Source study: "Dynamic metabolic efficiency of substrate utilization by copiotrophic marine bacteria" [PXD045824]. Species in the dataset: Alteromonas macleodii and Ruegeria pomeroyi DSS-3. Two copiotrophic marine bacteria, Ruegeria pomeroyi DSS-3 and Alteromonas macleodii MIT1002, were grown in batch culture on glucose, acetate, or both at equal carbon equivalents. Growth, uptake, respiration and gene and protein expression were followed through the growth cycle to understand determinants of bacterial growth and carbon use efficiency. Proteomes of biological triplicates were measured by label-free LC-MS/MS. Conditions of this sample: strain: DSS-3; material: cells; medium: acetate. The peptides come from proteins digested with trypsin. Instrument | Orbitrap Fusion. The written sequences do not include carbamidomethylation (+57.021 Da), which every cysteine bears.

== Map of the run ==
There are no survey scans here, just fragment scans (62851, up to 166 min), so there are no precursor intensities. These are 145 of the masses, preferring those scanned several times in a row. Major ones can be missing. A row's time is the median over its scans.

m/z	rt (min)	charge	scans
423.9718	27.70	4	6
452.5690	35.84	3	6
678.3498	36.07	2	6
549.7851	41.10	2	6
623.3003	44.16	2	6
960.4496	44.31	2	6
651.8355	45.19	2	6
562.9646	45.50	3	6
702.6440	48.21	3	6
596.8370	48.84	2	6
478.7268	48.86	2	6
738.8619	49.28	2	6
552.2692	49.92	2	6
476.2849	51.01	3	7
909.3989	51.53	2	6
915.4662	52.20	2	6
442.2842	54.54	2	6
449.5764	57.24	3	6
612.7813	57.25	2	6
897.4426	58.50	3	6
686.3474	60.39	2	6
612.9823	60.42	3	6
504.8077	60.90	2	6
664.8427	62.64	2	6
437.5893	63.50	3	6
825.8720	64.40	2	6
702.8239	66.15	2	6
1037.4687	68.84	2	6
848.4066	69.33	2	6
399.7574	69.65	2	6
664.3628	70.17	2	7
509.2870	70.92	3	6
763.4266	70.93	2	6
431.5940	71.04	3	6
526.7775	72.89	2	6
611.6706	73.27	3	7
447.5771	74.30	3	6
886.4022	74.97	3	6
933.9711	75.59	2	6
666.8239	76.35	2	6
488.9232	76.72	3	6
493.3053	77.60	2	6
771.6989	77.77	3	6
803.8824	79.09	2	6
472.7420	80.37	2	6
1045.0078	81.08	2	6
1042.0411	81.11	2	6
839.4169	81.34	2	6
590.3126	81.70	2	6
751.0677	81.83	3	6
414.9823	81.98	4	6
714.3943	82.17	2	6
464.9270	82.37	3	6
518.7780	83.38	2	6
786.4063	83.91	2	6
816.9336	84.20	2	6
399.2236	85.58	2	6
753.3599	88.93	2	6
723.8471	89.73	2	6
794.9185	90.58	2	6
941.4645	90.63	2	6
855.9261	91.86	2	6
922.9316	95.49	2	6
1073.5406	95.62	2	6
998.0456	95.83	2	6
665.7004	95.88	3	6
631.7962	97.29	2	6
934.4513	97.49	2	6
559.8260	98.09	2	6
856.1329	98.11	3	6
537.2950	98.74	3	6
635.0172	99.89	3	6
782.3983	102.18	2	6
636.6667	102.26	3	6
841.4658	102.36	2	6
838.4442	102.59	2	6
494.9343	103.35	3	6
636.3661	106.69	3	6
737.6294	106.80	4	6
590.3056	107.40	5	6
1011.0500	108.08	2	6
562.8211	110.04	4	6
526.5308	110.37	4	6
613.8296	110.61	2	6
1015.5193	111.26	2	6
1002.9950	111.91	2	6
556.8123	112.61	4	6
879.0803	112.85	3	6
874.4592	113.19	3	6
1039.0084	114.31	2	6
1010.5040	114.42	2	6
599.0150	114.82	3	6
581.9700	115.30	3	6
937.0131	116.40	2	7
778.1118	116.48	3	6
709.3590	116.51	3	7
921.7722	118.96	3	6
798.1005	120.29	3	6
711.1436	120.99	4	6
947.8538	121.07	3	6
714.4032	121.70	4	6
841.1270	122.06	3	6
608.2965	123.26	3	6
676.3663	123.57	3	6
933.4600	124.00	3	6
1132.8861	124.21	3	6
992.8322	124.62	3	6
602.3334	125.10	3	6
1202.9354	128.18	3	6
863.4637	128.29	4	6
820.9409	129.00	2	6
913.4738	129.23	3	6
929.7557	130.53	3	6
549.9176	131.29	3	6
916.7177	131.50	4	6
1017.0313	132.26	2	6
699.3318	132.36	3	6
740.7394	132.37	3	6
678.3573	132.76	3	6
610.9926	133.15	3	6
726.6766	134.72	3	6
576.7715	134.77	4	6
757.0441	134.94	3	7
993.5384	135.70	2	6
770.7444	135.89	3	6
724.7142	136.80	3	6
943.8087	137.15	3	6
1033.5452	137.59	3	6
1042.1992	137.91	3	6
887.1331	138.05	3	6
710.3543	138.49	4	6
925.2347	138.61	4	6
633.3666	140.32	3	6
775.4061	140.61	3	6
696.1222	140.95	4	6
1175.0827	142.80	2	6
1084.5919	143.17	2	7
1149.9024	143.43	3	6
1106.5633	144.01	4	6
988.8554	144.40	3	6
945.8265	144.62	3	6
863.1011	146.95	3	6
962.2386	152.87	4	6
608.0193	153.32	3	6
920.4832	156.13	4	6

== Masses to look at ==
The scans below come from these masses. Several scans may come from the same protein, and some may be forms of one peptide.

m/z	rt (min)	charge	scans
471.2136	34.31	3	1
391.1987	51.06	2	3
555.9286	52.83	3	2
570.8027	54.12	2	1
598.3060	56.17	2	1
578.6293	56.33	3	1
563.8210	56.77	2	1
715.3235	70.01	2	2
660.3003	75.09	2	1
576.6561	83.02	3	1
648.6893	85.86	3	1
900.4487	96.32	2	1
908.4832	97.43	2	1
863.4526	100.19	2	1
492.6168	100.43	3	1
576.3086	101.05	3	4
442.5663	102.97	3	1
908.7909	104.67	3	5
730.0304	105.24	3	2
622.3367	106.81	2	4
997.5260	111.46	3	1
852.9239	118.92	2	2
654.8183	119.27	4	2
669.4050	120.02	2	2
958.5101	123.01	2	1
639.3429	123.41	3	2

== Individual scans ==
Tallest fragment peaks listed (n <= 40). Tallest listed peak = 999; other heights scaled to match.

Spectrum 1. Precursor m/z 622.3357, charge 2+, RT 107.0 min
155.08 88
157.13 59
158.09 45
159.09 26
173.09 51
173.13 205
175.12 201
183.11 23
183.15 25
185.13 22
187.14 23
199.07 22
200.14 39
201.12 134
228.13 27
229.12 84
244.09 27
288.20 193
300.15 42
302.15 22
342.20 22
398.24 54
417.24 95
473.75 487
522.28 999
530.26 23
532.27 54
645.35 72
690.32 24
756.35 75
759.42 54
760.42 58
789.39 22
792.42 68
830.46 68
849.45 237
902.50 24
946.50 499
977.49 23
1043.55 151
What it could be:
1) SLPPGFLDELR - 99%
Peak labels: 175.12 -> y1; 288.20 -> y2; 417.24 -> y3; 532.27 -> y4; 645.35 -> y5; 792.42 -> y6; 849.45 -> y7; 946.50 -> y8; 473.75 -> y8 2+; 1043.55 -> y9; 522.28 -> y9 2+; 201.12 -> b2; 158.09 -> y1-NH3; 183.11 -> b2-H2O; 173.13 -> a2; 155.08 -> internal PG; 229.12 -> internal LD; 302.15 -> internal PGF

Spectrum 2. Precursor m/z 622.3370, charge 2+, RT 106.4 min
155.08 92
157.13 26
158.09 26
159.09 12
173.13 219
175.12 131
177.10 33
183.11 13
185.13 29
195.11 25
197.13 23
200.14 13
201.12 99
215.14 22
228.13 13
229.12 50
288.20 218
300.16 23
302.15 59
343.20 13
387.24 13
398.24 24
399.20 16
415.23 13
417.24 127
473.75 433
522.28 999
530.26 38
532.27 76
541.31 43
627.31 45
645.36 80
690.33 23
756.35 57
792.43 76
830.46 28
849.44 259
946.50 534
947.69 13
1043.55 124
The same precursor as scan 1. The peaks in common include that scan's y4, y5, y6, y7, y8, y8 2+, y9 and y9 2+.
What it could be:
1) SLPPGFLDELR - 99%
Peak labels: 175.12 -> y1; 288.20 -> y2; 417.24 -> y3; 532.27 -> y4; 645.36 -> y5; 792.43 -> y6; 849.44 -> y7; 946.50 -> y8; 473.75 -> y8 2+; 1043.55 -> y9; 522.28 -> y9 2+; 201.12 -> b2; 158.09 -> y1-NH3; 183.11 -> b2-H2O; 173.13 -> a2; 155.08 -> internal PG; 195.11 -> internal PP; 229.12 -> internal LD; 302.15 -> internal PGF; 399.20 -> internal PPGF; 415.23 -> internal PGFL; 530.26 -> internal PGFLD; 627.31 -> internal PPGFLD

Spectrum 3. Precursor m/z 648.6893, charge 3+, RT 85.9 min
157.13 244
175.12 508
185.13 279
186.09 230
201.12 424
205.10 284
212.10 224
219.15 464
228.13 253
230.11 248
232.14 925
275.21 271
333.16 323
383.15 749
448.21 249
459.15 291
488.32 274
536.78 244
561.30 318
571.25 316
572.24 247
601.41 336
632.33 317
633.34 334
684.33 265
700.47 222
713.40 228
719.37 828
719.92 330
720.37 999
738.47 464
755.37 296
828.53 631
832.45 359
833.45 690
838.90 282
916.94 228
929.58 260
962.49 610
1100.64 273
What it could be:
1) QTDMLLAAGNTGAVINVKK - 90%
Peak labels: 275.21 -> y2; 488.32 -> y4; 601.41 -> y5; 700.47 -> y6; 828.53 -> y8; 929.58 -> y9; 1100.64 -> y11; 230.11 -> b2; 212.10 -> b2-H2O; 459.15 -> b4-NH3; 571.25 -> b5-H2O; 572.24 -> b5-NH3; 684.33 -> b6-H2O; 755.37 -> b7-H2O; 228.13 -> internal GAV
Apparently also in the isolation window: FGQELSALTDGR [z=2] - 175.12 -> y1; 205.10 -> b2; 232.14 -> y2; 333.16 -> b3; 448.21 -> y4; 561.30 -> y5; 632.33 -> y6; 719.37 -> y7; 832.45 -> y8

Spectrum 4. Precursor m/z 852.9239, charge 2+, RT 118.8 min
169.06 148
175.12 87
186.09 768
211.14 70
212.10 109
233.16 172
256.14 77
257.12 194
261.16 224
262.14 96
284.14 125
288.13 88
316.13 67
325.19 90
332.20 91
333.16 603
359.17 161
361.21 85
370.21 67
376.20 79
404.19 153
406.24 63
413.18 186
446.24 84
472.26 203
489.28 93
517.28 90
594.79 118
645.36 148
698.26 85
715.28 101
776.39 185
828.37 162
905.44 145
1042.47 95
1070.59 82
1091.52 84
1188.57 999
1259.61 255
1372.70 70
What it could be:
1) GQFLAPWEMGNIVDK - 99%
Peak labels: 262.14 -> y2; 361.21 -> y3; 645.36 -> y6; 776.39 -> y7; 905.44 -> y8; 1091.52 -> y9; 1188.57 -> y10; 594.79 -> y10 2+; 1259.61 -> y11; 1372.70 -> y12; 186.09 -> b2; 333.16 -> b3; 446.24 -> b4; 517.28 -> b5; 169.06 -> b2-NH3; 316.13 -> b3-NH3; 1042.47 -> b9-H2O; 489.28 -> a5; 233.16 -> internal FL-CO; 256.14 -> internal PW-CO; 261.16 -> internal FL; 284.14 -> internal PW; 332.20 -> internal FLA; 413.18 -> internal PWE

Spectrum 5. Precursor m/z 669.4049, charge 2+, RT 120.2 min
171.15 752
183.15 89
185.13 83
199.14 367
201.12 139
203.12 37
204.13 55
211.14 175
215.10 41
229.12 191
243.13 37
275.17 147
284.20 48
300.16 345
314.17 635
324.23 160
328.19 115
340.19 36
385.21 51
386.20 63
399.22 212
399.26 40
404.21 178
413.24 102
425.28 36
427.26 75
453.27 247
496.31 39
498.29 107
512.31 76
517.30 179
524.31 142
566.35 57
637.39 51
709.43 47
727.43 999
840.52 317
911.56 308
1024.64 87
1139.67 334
What it could be:
1) VVDLALPLLEAGK - 99%
Peak labels: 204.13 -> y2; 275.17 -> y3; 404.21 -> y4; 517.30 -> y5; 727.43 -> y7; 840.52 -> y8; 911.56 -> y9; 1024.64 -> y10; 1139.67 -> y11; 199.14 -> b2; 314.17 -> b3; 427.26 -> b4; 498.29 -> b5; 386.20 -> y4-H2O; 709.43 -> y7-H2O; 171.15 -> a2; 399.26 -> a4; 183.15 -> internal LP-CO; 185.13 -> internal LA; 201.12 -> internal DL-CO; 211.14 -> internal LP; 215.10 -> internal VD; 229.12 -> internal DL; 243.13 -> internal LE; 300.16 -> internal DLA; 324.23 -> internal LPL; 328.19 -> internal VDL; 413.24 -> internal DLAL; 453.27 -> internal PLLE; 524.31 -> internal PLLEA

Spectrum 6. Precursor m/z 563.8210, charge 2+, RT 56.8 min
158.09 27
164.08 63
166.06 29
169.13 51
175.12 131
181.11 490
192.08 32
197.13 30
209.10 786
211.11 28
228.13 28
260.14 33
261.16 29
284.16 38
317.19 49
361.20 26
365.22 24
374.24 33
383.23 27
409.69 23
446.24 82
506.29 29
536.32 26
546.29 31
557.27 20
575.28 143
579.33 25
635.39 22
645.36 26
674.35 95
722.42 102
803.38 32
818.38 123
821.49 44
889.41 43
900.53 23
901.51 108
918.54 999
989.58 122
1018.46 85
What it could be:
1) HAPVSVYVVR - 99%
Peak labels: 175.12 -> y1; 536.32 -> y4; 635.39 -> y5; 722.42 -> y6; 821.49 -> y7; 918.54 -> y8; 989.58 -> y9; 209.10 -> b2; 158.09 -> y1-NH3; 900.53 -> y8-H2O; 901.51 -> y8-NH3; 181.11 -> a2; 169.13 -> internal PV-CO; 197.13 -> internal PV; 284.16 -> internal PVS; 383.23 -> internal PVSV; 546.29 -> internal PVSVY; 645.36 -> internal PVSVYV
Apparently also in the isolation window: FGRPSASDAEVEEAAR [z=3] - 317.19 -> y3; 361.20 -> b3; 446.24 -> y4; 575.28 -> y5; 674.35 -> y6; 803.38 -> y7; 818.38 -> b8; 889.41 -> b9; 1018.46 -> b10

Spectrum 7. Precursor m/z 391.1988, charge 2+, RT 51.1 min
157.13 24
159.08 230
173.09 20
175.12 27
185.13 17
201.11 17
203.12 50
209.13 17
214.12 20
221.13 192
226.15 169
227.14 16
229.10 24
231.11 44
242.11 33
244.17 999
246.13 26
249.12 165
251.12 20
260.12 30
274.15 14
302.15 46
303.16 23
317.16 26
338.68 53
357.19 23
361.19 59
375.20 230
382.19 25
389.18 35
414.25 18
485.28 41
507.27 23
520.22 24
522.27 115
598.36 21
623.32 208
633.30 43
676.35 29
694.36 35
What it could be:
1) SATFMPK - 85%
Peak labels: 244.17 -> y2; 375.20 -> y3; 522.27 -> y4; 623.32 -> y5; 694.36 -> y6; 159.08 -> b2; 260.12 -> b3; 226.15 -> y2-H2O; 227.14 -> y2-NH3; 357.19 -> y3-H2O; 303.16 -> y5-H2O 2+; 676.35 -> y6-H2O; 338.68 -> y6-H2O 2+; 242.11 -> b3-H2O; 389.18 -> b4-H2O; 520.22 -> b5-H2O; 382.19 -> parent-H2O 2+; 173.09 -> internal AT; 201.11 -> internal MP-CO; 221.13 -> internal TF-CO; 229.10 -> internal MP; 231.11 -> internal TF-H2O; 249.12 -> internal TF

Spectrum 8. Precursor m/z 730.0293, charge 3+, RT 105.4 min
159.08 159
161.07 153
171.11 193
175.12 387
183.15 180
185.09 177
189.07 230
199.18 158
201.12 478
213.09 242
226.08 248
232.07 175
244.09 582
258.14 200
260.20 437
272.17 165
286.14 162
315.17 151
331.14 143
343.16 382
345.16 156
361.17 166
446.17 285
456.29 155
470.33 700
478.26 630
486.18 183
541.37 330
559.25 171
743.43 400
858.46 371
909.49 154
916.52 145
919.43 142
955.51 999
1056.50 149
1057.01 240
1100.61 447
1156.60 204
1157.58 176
What it could be:
1) SSSVLCAVDISNPDSDAPILK - 90%
Peak labels: 260.20 -> y2; 470.33 -> y4; 541.37 -> y5; 743.43 -> y7; 858.46 -> y8; 955.51 -> y9; 478.26 -> y9 2+; 361.17 -> b4; 244.09 -> b3-H2O; 343.16 -> b4-H2O; 171.11 -> internal AV; 185.09 -> internal PD-CO; 201.12 -> internal IS; 213.09 -> internal PD; 232.07 -> internal CA; 286.14 -> internal AVD; 315.17 -> internal ISN; 331.14 -> internal CAV; 345.16 -> internal LCA; 446.17 -> internal CAVD; 486.18 -> internal PDSDA

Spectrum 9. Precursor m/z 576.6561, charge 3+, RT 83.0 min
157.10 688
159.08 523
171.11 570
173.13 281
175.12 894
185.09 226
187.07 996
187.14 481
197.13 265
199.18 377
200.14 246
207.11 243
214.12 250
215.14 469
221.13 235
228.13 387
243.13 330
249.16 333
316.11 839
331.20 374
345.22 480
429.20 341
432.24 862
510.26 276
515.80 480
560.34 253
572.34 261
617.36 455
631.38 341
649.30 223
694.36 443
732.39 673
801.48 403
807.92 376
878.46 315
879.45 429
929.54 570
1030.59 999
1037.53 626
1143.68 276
What it could be:
1) GVGEELITGAGLAKPSTK - 99%
Peak labels: 432.24 -> y4; 560.34 -> y5; 631.38 -> y6; 801.48 -> y8; 929.54 -> y10; 1030.59 -> y11; 515.80 -> y11 2+; 1143.68 -> y12; 572.34 -> y12 2+; 157.10 -> b2; 214.12 -> b3; 732.39 -> b16-NH3 2+; 316.11 -> internal GEE; 429.20 -> internal GEEL

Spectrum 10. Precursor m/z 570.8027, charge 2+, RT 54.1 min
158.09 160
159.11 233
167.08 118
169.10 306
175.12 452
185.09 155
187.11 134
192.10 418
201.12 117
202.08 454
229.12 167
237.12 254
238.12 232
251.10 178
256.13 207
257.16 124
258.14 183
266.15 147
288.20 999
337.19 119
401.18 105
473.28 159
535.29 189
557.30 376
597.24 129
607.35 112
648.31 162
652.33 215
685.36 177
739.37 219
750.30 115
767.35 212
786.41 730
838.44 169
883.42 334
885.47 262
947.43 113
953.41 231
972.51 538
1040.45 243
What it could be:
1) APSVTQGPDLR - 99%
Peak labels: 175.12 -> y1; 288.20 -> y2; 557.30 -> y5; 685.36 -> y6; 786.41 -> y7; 885.47 -> y8; 972.51 -> y9; 535.29 -> y10 2+; 169.10 -> b2; 256.13 -> b3; 158.09 -> y1-NH3; 238.12 -> b3-H2O; 337.19 -> b4-H2O; 159.11 -> internal SV-CO; 167.08 -> internal PS-H2O; 185.09 -> internal PS; 187.11 -> internal SV; 201.12 -> internal VT; 229.12 -> internal DL

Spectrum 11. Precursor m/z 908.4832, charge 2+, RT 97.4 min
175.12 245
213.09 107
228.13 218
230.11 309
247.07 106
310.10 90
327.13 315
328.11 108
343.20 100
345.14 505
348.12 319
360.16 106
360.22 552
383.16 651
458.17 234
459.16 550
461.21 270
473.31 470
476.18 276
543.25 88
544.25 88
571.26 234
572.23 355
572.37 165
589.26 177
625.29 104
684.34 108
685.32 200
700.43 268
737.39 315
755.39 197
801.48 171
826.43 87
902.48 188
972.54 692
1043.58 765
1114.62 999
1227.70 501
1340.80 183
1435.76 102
Relative to scan 3, this peptide measures about 128.09 Da lighter. Recurring here: that scan's b2. Shifted by that mass: scan 3's y4 to 360.22 (y3 here), y5 to 473.31 (y4 here), y6 to 572.37 (y5 here), y8 to 700.43 (y7 here), y9 to 801.48 (y8 here).
What it could be:
1) QTDMLLAAGNTGAVINVK - 99%
Peak labels: 360.22 -> y3; 473.31 -> y4; 572.37 -> y5; 700.43 -> y7; 801.48 -> y8; 972.54 -> y10; 1043.58 -> y11; 1114.62 -> y12; 1227.70 -> y13; 1340.80 -> y14; 230.11 -> b2; 345.14 -> b3; 476.18 -> b4; 589.26 -> b5; 343.20 -> y3-NH3; 213.09 -> b2-NH3; 327.13 -> b3-H2O; 328.11 -> b3-NH3; 458.17 -> b4-H2O; 459.16 -> b4-NH3; 571.26 -> b5-H2O; 684.34 -> b6-H2O; 685.32 -> b6-NH3; 228.13 -> internal IN; 247.07 -> internal DM; 348.12 -> internal TDM; 360.16 -> internal DML; 461.21 -> internal TDML

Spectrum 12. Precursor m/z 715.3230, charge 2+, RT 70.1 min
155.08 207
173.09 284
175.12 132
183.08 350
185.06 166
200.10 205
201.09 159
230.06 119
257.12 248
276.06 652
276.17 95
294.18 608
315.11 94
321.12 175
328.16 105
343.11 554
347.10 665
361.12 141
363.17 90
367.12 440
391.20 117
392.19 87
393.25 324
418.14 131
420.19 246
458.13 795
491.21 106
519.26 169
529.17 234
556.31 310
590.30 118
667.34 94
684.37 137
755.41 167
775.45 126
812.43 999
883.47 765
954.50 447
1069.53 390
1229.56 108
What it could be:
1) EACDAAGAQYVFK - 99%
Peak labels: 294.18 -> y2; 393.25 -> y3; 556.31 -> y4; 684.37 -> y5; 755.41 -> y6; 812.43 -> y7; 883.47 -> y8; 954.50 -> y9; 1069.53 -> y10; 1229.56 -> y11; 201.09 -> b2; 361.12 -> b3; 276.17 -> y2-H2O; 667.34 -> y5-NH3; 183.08 -> b2-H2O; 343.11 -> b3-H2O; 458.13 -> b4-H2O; 529.17 -> b5-H2O; 173.09 -> a2; 200.10 -> internal AQ; 257.12 -> internal GAQ; 276.06 -> internal CD; 328.16 -> internal AGAQ; 347.10 -> internal ACD; 363.17 -> internal AQY; 391.20 -> internal QYV; 418.14 -> internal ACDA; 420.19 -> internal GAQY

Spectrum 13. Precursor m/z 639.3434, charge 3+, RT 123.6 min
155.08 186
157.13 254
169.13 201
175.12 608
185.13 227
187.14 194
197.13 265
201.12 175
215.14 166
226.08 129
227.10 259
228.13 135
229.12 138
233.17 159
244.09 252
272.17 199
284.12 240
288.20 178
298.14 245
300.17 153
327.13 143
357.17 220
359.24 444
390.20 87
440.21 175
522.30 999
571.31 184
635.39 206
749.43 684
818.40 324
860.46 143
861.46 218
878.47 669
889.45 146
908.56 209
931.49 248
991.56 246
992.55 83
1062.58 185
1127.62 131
What it could be:
1) IDQTLGPEALENLYALR - 99%
Peak labels: 175.12 -> y1; 288.20 -> y2; 359.24 -> y3; 522.30 -> y4; 635.39 -> y5; 749.43 -> y6; 878.47 -> y7; 991.56 -> y8; 1062.58 -> y9; 229.12 -> b2; 357.17 -> b3; 571.31 -> b5; 860.46 -> y7-H2O; 440.21 -> b4-H2O; 201.12 -> a2; 155.08 -> internal GP; 157.13 -> internal AL-CO; 185.13 -> internal AL; 187.14 -> internal TL-CO; 197.13 -> internal TL-H2O; 215.14 -> internal TL; 227.10 -> internal PE; 228.13 -> internal NL; 244.09 -> internal DQ; 284.12 -> internal GPE; 298.14 -> internal PEA

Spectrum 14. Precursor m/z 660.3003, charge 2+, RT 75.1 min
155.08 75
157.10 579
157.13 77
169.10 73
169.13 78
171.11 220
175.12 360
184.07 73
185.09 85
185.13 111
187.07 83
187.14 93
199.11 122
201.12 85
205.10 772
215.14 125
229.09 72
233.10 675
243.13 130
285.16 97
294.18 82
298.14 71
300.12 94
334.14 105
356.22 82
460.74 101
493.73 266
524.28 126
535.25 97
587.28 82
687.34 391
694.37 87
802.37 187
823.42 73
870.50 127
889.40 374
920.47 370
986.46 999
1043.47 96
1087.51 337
What it could be:
1) TMTPSDYTTFR - 99%
Peak labels: 175.12 -> y1; 524.28 -> y4; 687.34 -> y5; 802.37 -> y6; 889.40 -> y7; 986.46 -> y8; 493.73 -> y8 2+; 1087.51 -> y9; 233.10 -> b2; 334.14 -> b3; 535.25 -> y9-H2O 2+; 205.10 -> a2; 157.10 -> internal PS-CO; 185.09 -> internal PS; 199.11 -> internal TP; 300.12 -> internal PSD
Apparently also in the isolation window: VANNPEAESLFK [z=2] - 171.11 -> b2; 285.16 -> b3; 294.18 -> y2; 694.37 -> y6; 823.42 -> y7; 920.47 -> y8

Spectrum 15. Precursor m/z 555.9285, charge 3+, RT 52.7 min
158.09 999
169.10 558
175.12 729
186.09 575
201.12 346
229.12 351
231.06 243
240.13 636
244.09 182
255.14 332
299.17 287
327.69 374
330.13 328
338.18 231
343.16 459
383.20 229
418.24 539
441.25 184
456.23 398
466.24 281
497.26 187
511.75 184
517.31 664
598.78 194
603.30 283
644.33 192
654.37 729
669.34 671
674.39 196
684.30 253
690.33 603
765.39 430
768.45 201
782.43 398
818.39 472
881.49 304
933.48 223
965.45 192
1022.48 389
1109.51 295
What it could be:
1) NALGNSSGFQSHQYR - 99%
Peak labels: 175.12 -> y1; 338.18 -> y2; 466.24 -> y3; 603.30 -> y4; 690.33 -> y5; 818.39 -> y6; 965.45 -> y7; 1022.48 -> y8; 511.75 -> y8 2+; 1109.51 -> y9; 598.78 -> y10 2+; 684.30 -> y12 2+; 186.09 -> b2; 299.17 -> b3; 158.09 -> a2

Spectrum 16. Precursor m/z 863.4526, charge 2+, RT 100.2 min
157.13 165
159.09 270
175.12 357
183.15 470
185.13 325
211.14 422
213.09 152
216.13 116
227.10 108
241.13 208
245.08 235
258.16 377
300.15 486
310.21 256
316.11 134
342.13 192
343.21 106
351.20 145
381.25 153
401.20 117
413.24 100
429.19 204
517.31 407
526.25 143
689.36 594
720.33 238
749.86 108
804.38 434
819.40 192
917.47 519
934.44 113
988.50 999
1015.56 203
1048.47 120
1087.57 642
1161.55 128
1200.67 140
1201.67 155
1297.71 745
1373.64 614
What it could be:
1) IADEPIVALDGDTAGLR - 99%
Peak labels: 175.12 -> y1; 517.31 -> y5; 689.36 -> y7; 804.38 -> y8; 917.47 -> y9; 988.50 -> y10; 1087.57 -> y11; 1200.67 -> y12; 1297.71 -> y13; 185.13 -> b2; 300.15 -> b3; 429.19 -> b4; 526.25 -> b5; 157.13 -> a2; 401.20 -> a4; 183.15 -> internal PI-CO; 211.14 -> internal PI; 227.10 -> internal EP; 245.08 -> internal DE; 310.21 -> internal PIV; 316.11 -> internal ADE; 342.13 -> internal DEP; 381.25 -> internal PIVA; 1201.67 -> y12 isotope
Apparently also in the isolation window: WVDQGVGCSKVPDINDVGLMEDR [z=3] - 720.33 -> y6; 819.40 -> y7; 1048.47 -> y9; 1161.55 -> y10; 1373.64 -> y12

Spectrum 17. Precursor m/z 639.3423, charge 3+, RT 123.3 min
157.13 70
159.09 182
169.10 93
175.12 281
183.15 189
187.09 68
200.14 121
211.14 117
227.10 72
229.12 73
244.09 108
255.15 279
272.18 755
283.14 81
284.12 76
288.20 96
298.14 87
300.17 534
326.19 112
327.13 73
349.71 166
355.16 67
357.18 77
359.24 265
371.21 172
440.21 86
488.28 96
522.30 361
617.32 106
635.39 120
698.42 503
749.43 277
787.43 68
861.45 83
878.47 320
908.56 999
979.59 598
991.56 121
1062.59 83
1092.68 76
Same precursor as scan 13 and at about the same time. The peaks in common include that scan's y2, y3, y4, y5, y6, y7, y8 and y9.
What it could be:
1) IDQTLGPEALENLYALR - 99%
Peak labels: 175.12 -> y1; 288.20 -> y2; 359.24 -> y3; 522.30 -> y4; 635.39 -> y5; 749.43 -> y6; 878.47 -> y7; 991.56 -> y8; 1062.59 -> y9; 229.12 -> b2; 357.18 -> b3; 861.45 -> y7-NH3; 284.12 -> internal GPE; 298.14 -> internal PEA; 355.16 -> internal GPEA

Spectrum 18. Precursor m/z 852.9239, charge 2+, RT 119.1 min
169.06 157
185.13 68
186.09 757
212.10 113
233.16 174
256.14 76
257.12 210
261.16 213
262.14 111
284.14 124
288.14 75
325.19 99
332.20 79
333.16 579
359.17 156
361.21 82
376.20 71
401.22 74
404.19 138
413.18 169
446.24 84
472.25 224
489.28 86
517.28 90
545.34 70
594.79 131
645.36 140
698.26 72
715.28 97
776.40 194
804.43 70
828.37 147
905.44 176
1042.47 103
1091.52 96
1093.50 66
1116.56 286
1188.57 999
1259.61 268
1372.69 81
The same precursor as scan 4 and at about the same time. The peaks in common include scan 4's y6, y7, y8, y9, y10, y10 2+, y11 and y12.
What it could be:
1) GQFLAPWEMGNIVDK - 99%
Peak labels: 262.14 -> y2; 361.21 -> y3; 645.36 -> y6; 776.40 -> y7; 905.44 -> y8; 1091.52 -> y9; 1188.57 -> y10; 594.79 -> y10 2+; 1259.61 -> y11; 1372.69 -> y12; 186.09 -> b2; 333.16 -> b3; 446.24 -> b4; 517.28 -> b5; 169.06 -> b2-NH3; 489.28 -> a5; 185.13 -> internal LA; 233.16 -> internal FL-CO; 256.14 -> internal PW-CO; 261.16 -> internal FL; 284.14 -> internal PW; 332.20 -> internal FLA; 413.18 -> internal PWE; 715.28 -> internal PWEMGN

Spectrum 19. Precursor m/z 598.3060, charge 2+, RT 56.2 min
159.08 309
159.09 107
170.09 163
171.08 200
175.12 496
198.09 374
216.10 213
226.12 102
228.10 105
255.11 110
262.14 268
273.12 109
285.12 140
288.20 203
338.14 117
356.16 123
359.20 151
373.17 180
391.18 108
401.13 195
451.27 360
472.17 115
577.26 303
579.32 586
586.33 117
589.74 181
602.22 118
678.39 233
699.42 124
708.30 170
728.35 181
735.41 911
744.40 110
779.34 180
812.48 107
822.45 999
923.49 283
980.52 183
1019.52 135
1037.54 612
What it could be:
1) GTGGTSGVQYLR - 99%
Peak labels: 175.12 -> y1; 288.20 -> y2; 451.27 -> y3; 579.32 -> y4; 678.39 -> y5; 735.41 -> y6; 822.45 -> y7; 923.49 -> y8; 980.52 -> y9; 1037.54 -> y10; 159.08 -> b2; 216.10 -> b3; 273.12 -> b4; 1019.52 -> y10-H2O; 198.09 -> b3-H2O; 255.11 -> b4-H2O; 356.16 -> b5-H2O

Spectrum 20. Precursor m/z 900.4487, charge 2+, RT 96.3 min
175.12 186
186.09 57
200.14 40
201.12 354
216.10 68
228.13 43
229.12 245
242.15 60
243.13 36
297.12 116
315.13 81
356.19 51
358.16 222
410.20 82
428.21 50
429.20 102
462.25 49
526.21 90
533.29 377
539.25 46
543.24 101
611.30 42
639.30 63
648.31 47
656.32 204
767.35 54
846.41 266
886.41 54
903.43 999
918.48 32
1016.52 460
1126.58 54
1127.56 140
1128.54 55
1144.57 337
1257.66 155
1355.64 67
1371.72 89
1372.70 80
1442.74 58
What it could be:
1) DIEANLQIGPTDAGMVR - 99%
Peak labels: 175.12 -> y1; 462.25 -> y4; 533.29 -> y5; 648.31 -> y6; 846.41 -> y8; 903.43 -> y9; 1016.52 -> y10; 1144.57 -> y11; 1257.66 -> y12; 1442.74 -> y14; 229.12 -> b2; 358.16 -> b3; 429.20 -> b4; 543.24 -> b5; 656.32 -> b6; 886.41 -> y9-NH3; 1126.58 -> y11-H2O; 526.21 -> b5-NH3; 639.30 -> b6-NH3; 767.35 -> b7-NH3; 201.12 -> a2; 186.09 -> internal AN; 200.14 -> internal NL-CO; 228.13 -> internal NL; 242.15 -> internal LQ; 243.13 -> internal IE; 297.12 -> internal EAN-H2O; 315.13 -> internal EAN; 356.19 -> internal NLQ; 428.21 -> internal IEAN

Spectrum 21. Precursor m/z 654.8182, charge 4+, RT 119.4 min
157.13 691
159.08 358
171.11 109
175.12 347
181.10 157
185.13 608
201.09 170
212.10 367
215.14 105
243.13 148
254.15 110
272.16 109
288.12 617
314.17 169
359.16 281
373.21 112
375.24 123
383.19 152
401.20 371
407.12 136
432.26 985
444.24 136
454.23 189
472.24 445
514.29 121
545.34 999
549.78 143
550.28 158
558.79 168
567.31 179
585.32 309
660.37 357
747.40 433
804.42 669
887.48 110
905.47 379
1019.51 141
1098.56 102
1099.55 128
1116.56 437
What it could be: no peptide assigned

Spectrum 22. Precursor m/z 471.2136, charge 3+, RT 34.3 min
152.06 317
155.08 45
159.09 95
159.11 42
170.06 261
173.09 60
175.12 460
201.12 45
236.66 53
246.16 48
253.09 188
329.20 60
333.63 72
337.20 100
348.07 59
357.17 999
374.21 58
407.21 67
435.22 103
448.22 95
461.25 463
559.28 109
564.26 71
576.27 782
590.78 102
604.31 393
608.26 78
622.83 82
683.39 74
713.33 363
What it could be:
1) SETFADHYSQAR - 55%
Peak labels: 175.12 -> y1; 246.16 -> y2; 374.21 -> y3; 461.25 -> y4

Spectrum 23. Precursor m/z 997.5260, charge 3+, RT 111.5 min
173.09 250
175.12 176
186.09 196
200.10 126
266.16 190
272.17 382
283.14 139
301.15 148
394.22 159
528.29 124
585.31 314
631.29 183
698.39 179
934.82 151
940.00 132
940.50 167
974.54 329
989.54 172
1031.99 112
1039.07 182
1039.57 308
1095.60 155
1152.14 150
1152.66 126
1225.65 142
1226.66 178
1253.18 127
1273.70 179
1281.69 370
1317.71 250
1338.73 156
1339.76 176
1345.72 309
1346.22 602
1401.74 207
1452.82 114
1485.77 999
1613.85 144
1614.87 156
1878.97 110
What it could be:
1) TAQGAGSDLIVVGAHKPDLADYLLGPNAAR - 99%
Peak labels: 175.12 -> y1; 528.29 -> y5; 585.31 -> y6; 698.39 -> y7; 974.54 -> y9; 1273.70 -> y12; 1485.77 -> y14; 1613.85 -> y15; 1878.97 -> y18; 940.00 -> y18 2+; 989.54 -> y19 2+; 1039.07 -> y20 2+; 1095.60 -> y21 2+; 1152.14 -> y22 2+; 1253.18 -> y24 2+; 1281.69 -> y25 2+; 1345.72 -> y27 2+; 173.09 -> b2; 301.15 -> b3; 283.14 -> b3-H2O; 186.09 -> internal QG; 200.10 -> internal AQ; 266.16 -> internal HK; 394.22 -> internal GAHK; 940.50 -> y18 2+ isotope; 1039.57 -> y20 2+ isotope; 1346.22 -> y27 2+ isotope

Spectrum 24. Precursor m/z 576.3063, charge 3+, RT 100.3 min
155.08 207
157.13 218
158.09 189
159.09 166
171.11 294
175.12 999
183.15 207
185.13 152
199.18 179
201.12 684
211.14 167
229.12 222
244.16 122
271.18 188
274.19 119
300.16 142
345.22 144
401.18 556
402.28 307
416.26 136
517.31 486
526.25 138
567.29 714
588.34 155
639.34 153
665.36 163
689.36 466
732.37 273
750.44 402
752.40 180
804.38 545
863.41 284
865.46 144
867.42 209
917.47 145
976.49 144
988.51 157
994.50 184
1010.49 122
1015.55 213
What it could be:
1) IADEPIVALDGDTAGLR as its M+1 isotope - 99%
Peak labels: 175.12 -> y1; 345.22 -> y3; 416.26 -> y4; 517.31 -> y5; 689.36 -> y7; 804.38 -> y8; 917.47 -> y9; 988.51 -> y10; 185.13 -> b2; 300.16 -> b3; 526.25 -> b5; 639.34 -> b6; 158.09 -> y1-NH3; 271.18 -> y2-NH3; 157.13 -> a2

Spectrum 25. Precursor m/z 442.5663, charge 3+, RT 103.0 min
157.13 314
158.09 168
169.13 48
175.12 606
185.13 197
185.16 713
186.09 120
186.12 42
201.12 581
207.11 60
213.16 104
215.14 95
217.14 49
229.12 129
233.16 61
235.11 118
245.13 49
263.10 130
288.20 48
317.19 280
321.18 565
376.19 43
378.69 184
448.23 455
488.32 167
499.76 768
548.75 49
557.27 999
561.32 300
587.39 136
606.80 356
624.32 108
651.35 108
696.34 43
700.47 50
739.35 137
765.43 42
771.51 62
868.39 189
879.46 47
What it could be:
1) LVDLEDYFRR - 99%
Peak labels: 175.12 -> y1; 321.18 -> y4 2+; 378.69 -> y5 2+; 499.76 -> y7 2+; 557.27 -> y8 2+; 606.80 -> y9 2+; 213.16 -> b2; 158.09 -> y1-NH3; 624.32 -> y4-NH3; 739.35 -> y5-NH3; 868.39 -> y6-NH3; 548.75 -> y8-NH3 2+; 185.16 -> a2; 201.12 -> internal DL-CO; 229.12 -> internal DL
Apparently also in the isolation window: LALVSILR [z=2] - 185.13 -> b2; 288.20 -> y2; 488.32 -> y4; 587.39 -> y5; 700.47 -> y6; 771.51 -> y7

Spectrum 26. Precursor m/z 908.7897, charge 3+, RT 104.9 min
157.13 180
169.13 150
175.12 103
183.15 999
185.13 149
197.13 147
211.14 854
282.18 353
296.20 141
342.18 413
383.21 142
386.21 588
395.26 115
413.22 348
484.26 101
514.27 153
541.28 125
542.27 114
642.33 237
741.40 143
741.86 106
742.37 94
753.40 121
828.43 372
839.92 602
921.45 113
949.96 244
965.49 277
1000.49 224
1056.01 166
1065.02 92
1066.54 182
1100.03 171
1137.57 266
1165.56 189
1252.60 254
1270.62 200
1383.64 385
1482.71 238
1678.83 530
What it could be:
1) ALPIMAQTGYPVVMDATHSVQQPGGR - 99%
Peak labels: 175.12 -> y1; 386.21 -> y4; 514.27 -> y5; 642.33 -> y6; 741.40 -> y7; 828.43 -> y8; 965.49 -> y9; 1066.54 -> y10; 1137.57 -> y11; 1252.60 -> y12; 1383.64 -> y13; 1482.71 -> y14; 741.86 -> y14 2+; 1678.83 -> y16; 839.92 -> y16 2+; 921.45 -> y17 2+; 949.96 -> y18 2+; 1000.49 -> y19 2+; 1100.03 -> y21 2+; 1165.56 -> y22 2+; 1270.62 -> y24 2+; 185.13 -> b2; 282.18 -> b3; 395.26 -> b4; 1056.01 -> y20-NH3 2+; 157.13 -> a2; 169.13 -> internal PV-CO; 183.15 -> internal LP-CO; 197.13 -> internal PV; 211.14 -> internal LP; 296.20 -> internal PVV; 342.18 -> internal PIM; 413.22 -> internal PIMA; 541.28 -> internal PIMAQ; 542.27 -> internal PVVMD

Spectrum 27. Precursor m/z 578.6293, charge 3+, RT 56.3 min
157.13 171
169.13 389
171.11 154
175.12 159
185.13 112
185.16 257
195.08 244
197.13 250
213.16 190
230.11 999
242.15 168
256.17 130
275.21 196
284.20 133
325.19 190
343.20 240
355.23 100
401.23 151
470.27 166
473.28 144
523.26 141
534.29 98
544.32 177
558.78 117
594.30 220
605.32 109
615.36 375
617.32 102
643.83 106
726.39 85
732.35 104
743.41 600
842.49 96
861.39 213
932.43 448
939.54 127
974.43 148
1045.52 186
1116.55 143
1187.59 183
What it could be:
1) IQALRGYDAEIEEAR - 25%
2) LQALRGYDAEIEEAR - 10%
The sequence fits with Ile and with Leu.
Peak labels (first sequence): 175.12 -> y1; 617.32 -> y5; 932.43 -> y8; 242.15 -> b2
Apparently also in the isolation window: TDPVQAAAQVR [z=2] - 473.28 -> y4; 544.32 -> y5; 615.36 -> y6; 743.41 -> y7; 842.49 -> y8; 939.54 -> y9

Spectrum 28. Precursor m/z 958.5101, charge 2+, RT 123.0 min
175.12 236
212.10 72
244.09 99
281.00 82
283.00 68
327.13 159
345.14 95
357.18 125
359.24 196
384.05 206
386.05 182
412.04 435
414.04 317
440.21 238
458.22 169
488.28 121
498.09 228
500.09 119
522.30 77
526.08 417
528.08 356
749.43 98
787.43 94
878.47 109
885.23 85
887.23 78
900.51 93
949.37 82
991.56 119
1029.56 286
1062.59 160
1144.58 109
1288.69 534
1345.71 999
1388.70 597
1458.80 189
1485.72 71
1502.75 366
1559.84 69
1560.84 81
Same neutral mass as scan 17, at another charge and at about the same time. The peaks in common include scan 17's b3, y1, y3, y4, y6, y7, y8 and y9.
What it could be:
1) IDQTLGPEALENLYALR - 99%
Peak labels: 175.12 -> y1; 359.24 -> y3; 522.30 -> y4; 749.43 -> y6; 878.47 -> y7; 991.56 -> y8; 1062.59 -> y9; 1288.69 -> y11; 1345.71 -> y12; 1458.80 -> y13; 1559.84 -> y14; 357.18 -> b3; 458.22 -> b4; 440.21 -> b4-H2O; 244.09 -> internal DQ; 327.13 -> internal DQT-H2O; 345.14 -> internal DQT; 1560.84 -> y14 isotope

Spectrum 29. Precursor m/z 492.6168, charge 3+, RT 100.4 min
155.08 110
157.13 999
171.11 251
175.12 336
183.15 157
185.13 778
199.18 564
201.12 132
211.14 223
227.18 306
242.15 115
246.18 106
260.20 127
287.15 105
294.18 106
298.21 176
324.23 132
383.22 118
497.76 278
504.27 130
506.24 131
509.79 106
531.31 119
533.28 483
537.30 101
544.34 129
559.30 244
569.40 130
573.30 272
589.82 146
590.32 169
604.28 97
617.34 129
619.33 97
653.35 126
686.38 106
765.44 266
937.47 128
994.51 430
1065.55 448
What it could be:
1) ALLLAGGDFRPAFK - 90%
Peak labels: 294.18 -> y2; 765.44 -> y6; 383.22 -> y6 2+; 994.51 -> y9; 497.76 -> y9 2+; 1065.55 -> y10; 533.28 -> y10 2+; 589.82 -> y11 2+; 185.13 -> b2; 298.21 -> b3; 157.13 -> a2; 199.18 -> internal LL-CO; 227.18 -> internal LL; 242.15 -> internal LAG; 590.32 -> y11 2+ isotope

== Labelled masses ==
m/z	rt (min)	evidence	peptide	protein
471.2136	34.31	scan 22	SETFADHYSQAR (uncertain)	katE, if the peptide is right
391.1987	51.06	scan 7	SATFMPK	-
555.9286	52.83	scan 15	NALGNSSGFQSHQYR	kynA
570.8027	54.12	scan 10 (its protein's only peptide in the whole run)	APSVTQGPDLR	Glyoxalase-like domain-containing protein (Q5LPP1) (rests on one peptide)
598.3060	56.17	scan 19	GTGGTSGVQYLR	kynA
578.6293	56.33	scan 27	IQALRGYDAEIEEAR (only a guess)	dnaG, if the peptide is right
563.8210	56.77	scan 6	HAPVSVYVVR	Universal stress protein family protein (Q5LRE5)
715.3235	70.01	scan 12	EACDAAGAQYVFK	kdsA
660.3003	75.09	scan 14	TMTPSDYTTFR	kynA
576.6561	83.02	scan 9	GVGEELITGAGLAKPSTK	dnaG
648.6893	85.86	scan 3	QTDMLLAAGNTGAVINVKK	kdsA
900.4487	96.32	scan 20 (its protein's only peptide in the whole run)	DIEANLQIGPTDAGMVR	Uncharacterized protein (A0A850LJM0) (rests on one peptide)
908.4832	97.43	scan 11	QTDMLLAAGNTGAVINVK	kdsA
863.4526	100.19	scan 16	IADEPIVALDGDTAGLR	dnaG
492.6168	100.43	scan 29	ALLLAGGDFRPAFK	kynA
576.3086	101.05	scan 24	IADEPIVALDGDTAGLR as its M+1 isotope	dnaG
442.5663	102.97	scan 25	LVDLEDYFRR	kynA
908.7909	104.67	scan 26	ALPIMAQTGYPVVMDATHSVQQPGGR	kdsA
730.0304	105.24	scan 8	SSSVLCAVDISNPDSDAPILK	Universal stress protein family protein (Q5LRE5)
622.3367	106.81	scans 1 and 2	SLPPGFLDELR	dnaG
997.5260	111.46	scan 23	TAQGAGSDLIVVGAHKPDLADYLLGPNAAR	Universal stress protein family protein (Q5LRE5)
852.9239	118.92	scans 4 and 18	GQFLAPWEMGNIVDK	kdsA
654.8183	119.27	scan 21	unknown	-
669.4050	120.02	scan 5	VVDLALPLLEAGK	dnaG
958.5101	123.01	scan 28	IDQTLGPEALENLYALR	dnaG
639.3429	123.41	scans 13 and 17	IDQTLGPEALENLYALR	dnaG

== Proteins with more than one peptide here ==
- Scans 1, 2, 5, 9, 13, 16, 17, 24 and 28: 5 peptides of DNA primase (dnaG, Q5LSL8). These scans cover residues 2-12, 177-194, 303-319, 324-336 and 524-540 of its 649 residues. Scan 27 may belong here too.
- Scans 3, 4, 11, 12, 18 and 26: 5 peptides of 2-dehydro-3-deoxyphosphooctonate aldolase (kdsA, Q5LUV5). These scans cover residues 41-53, 119-152 and 181-206 of its 277 residues.
- Scans 6, 8 and 23: 3 peptides of Universal stress protein family protein (SPO2185, Q5LRE5). These scans cover residues 2-22, 101-130 and 134-143 of its 145 residues.
- Scans 14, 15, 19, 25 and 29: 5 peptides of Tryptophan 2,3-dioxygenase (kynA, Q5LKH2). These scans cover residues 70-83, 104-129, 222-231 and 249-260 of its 278 residues.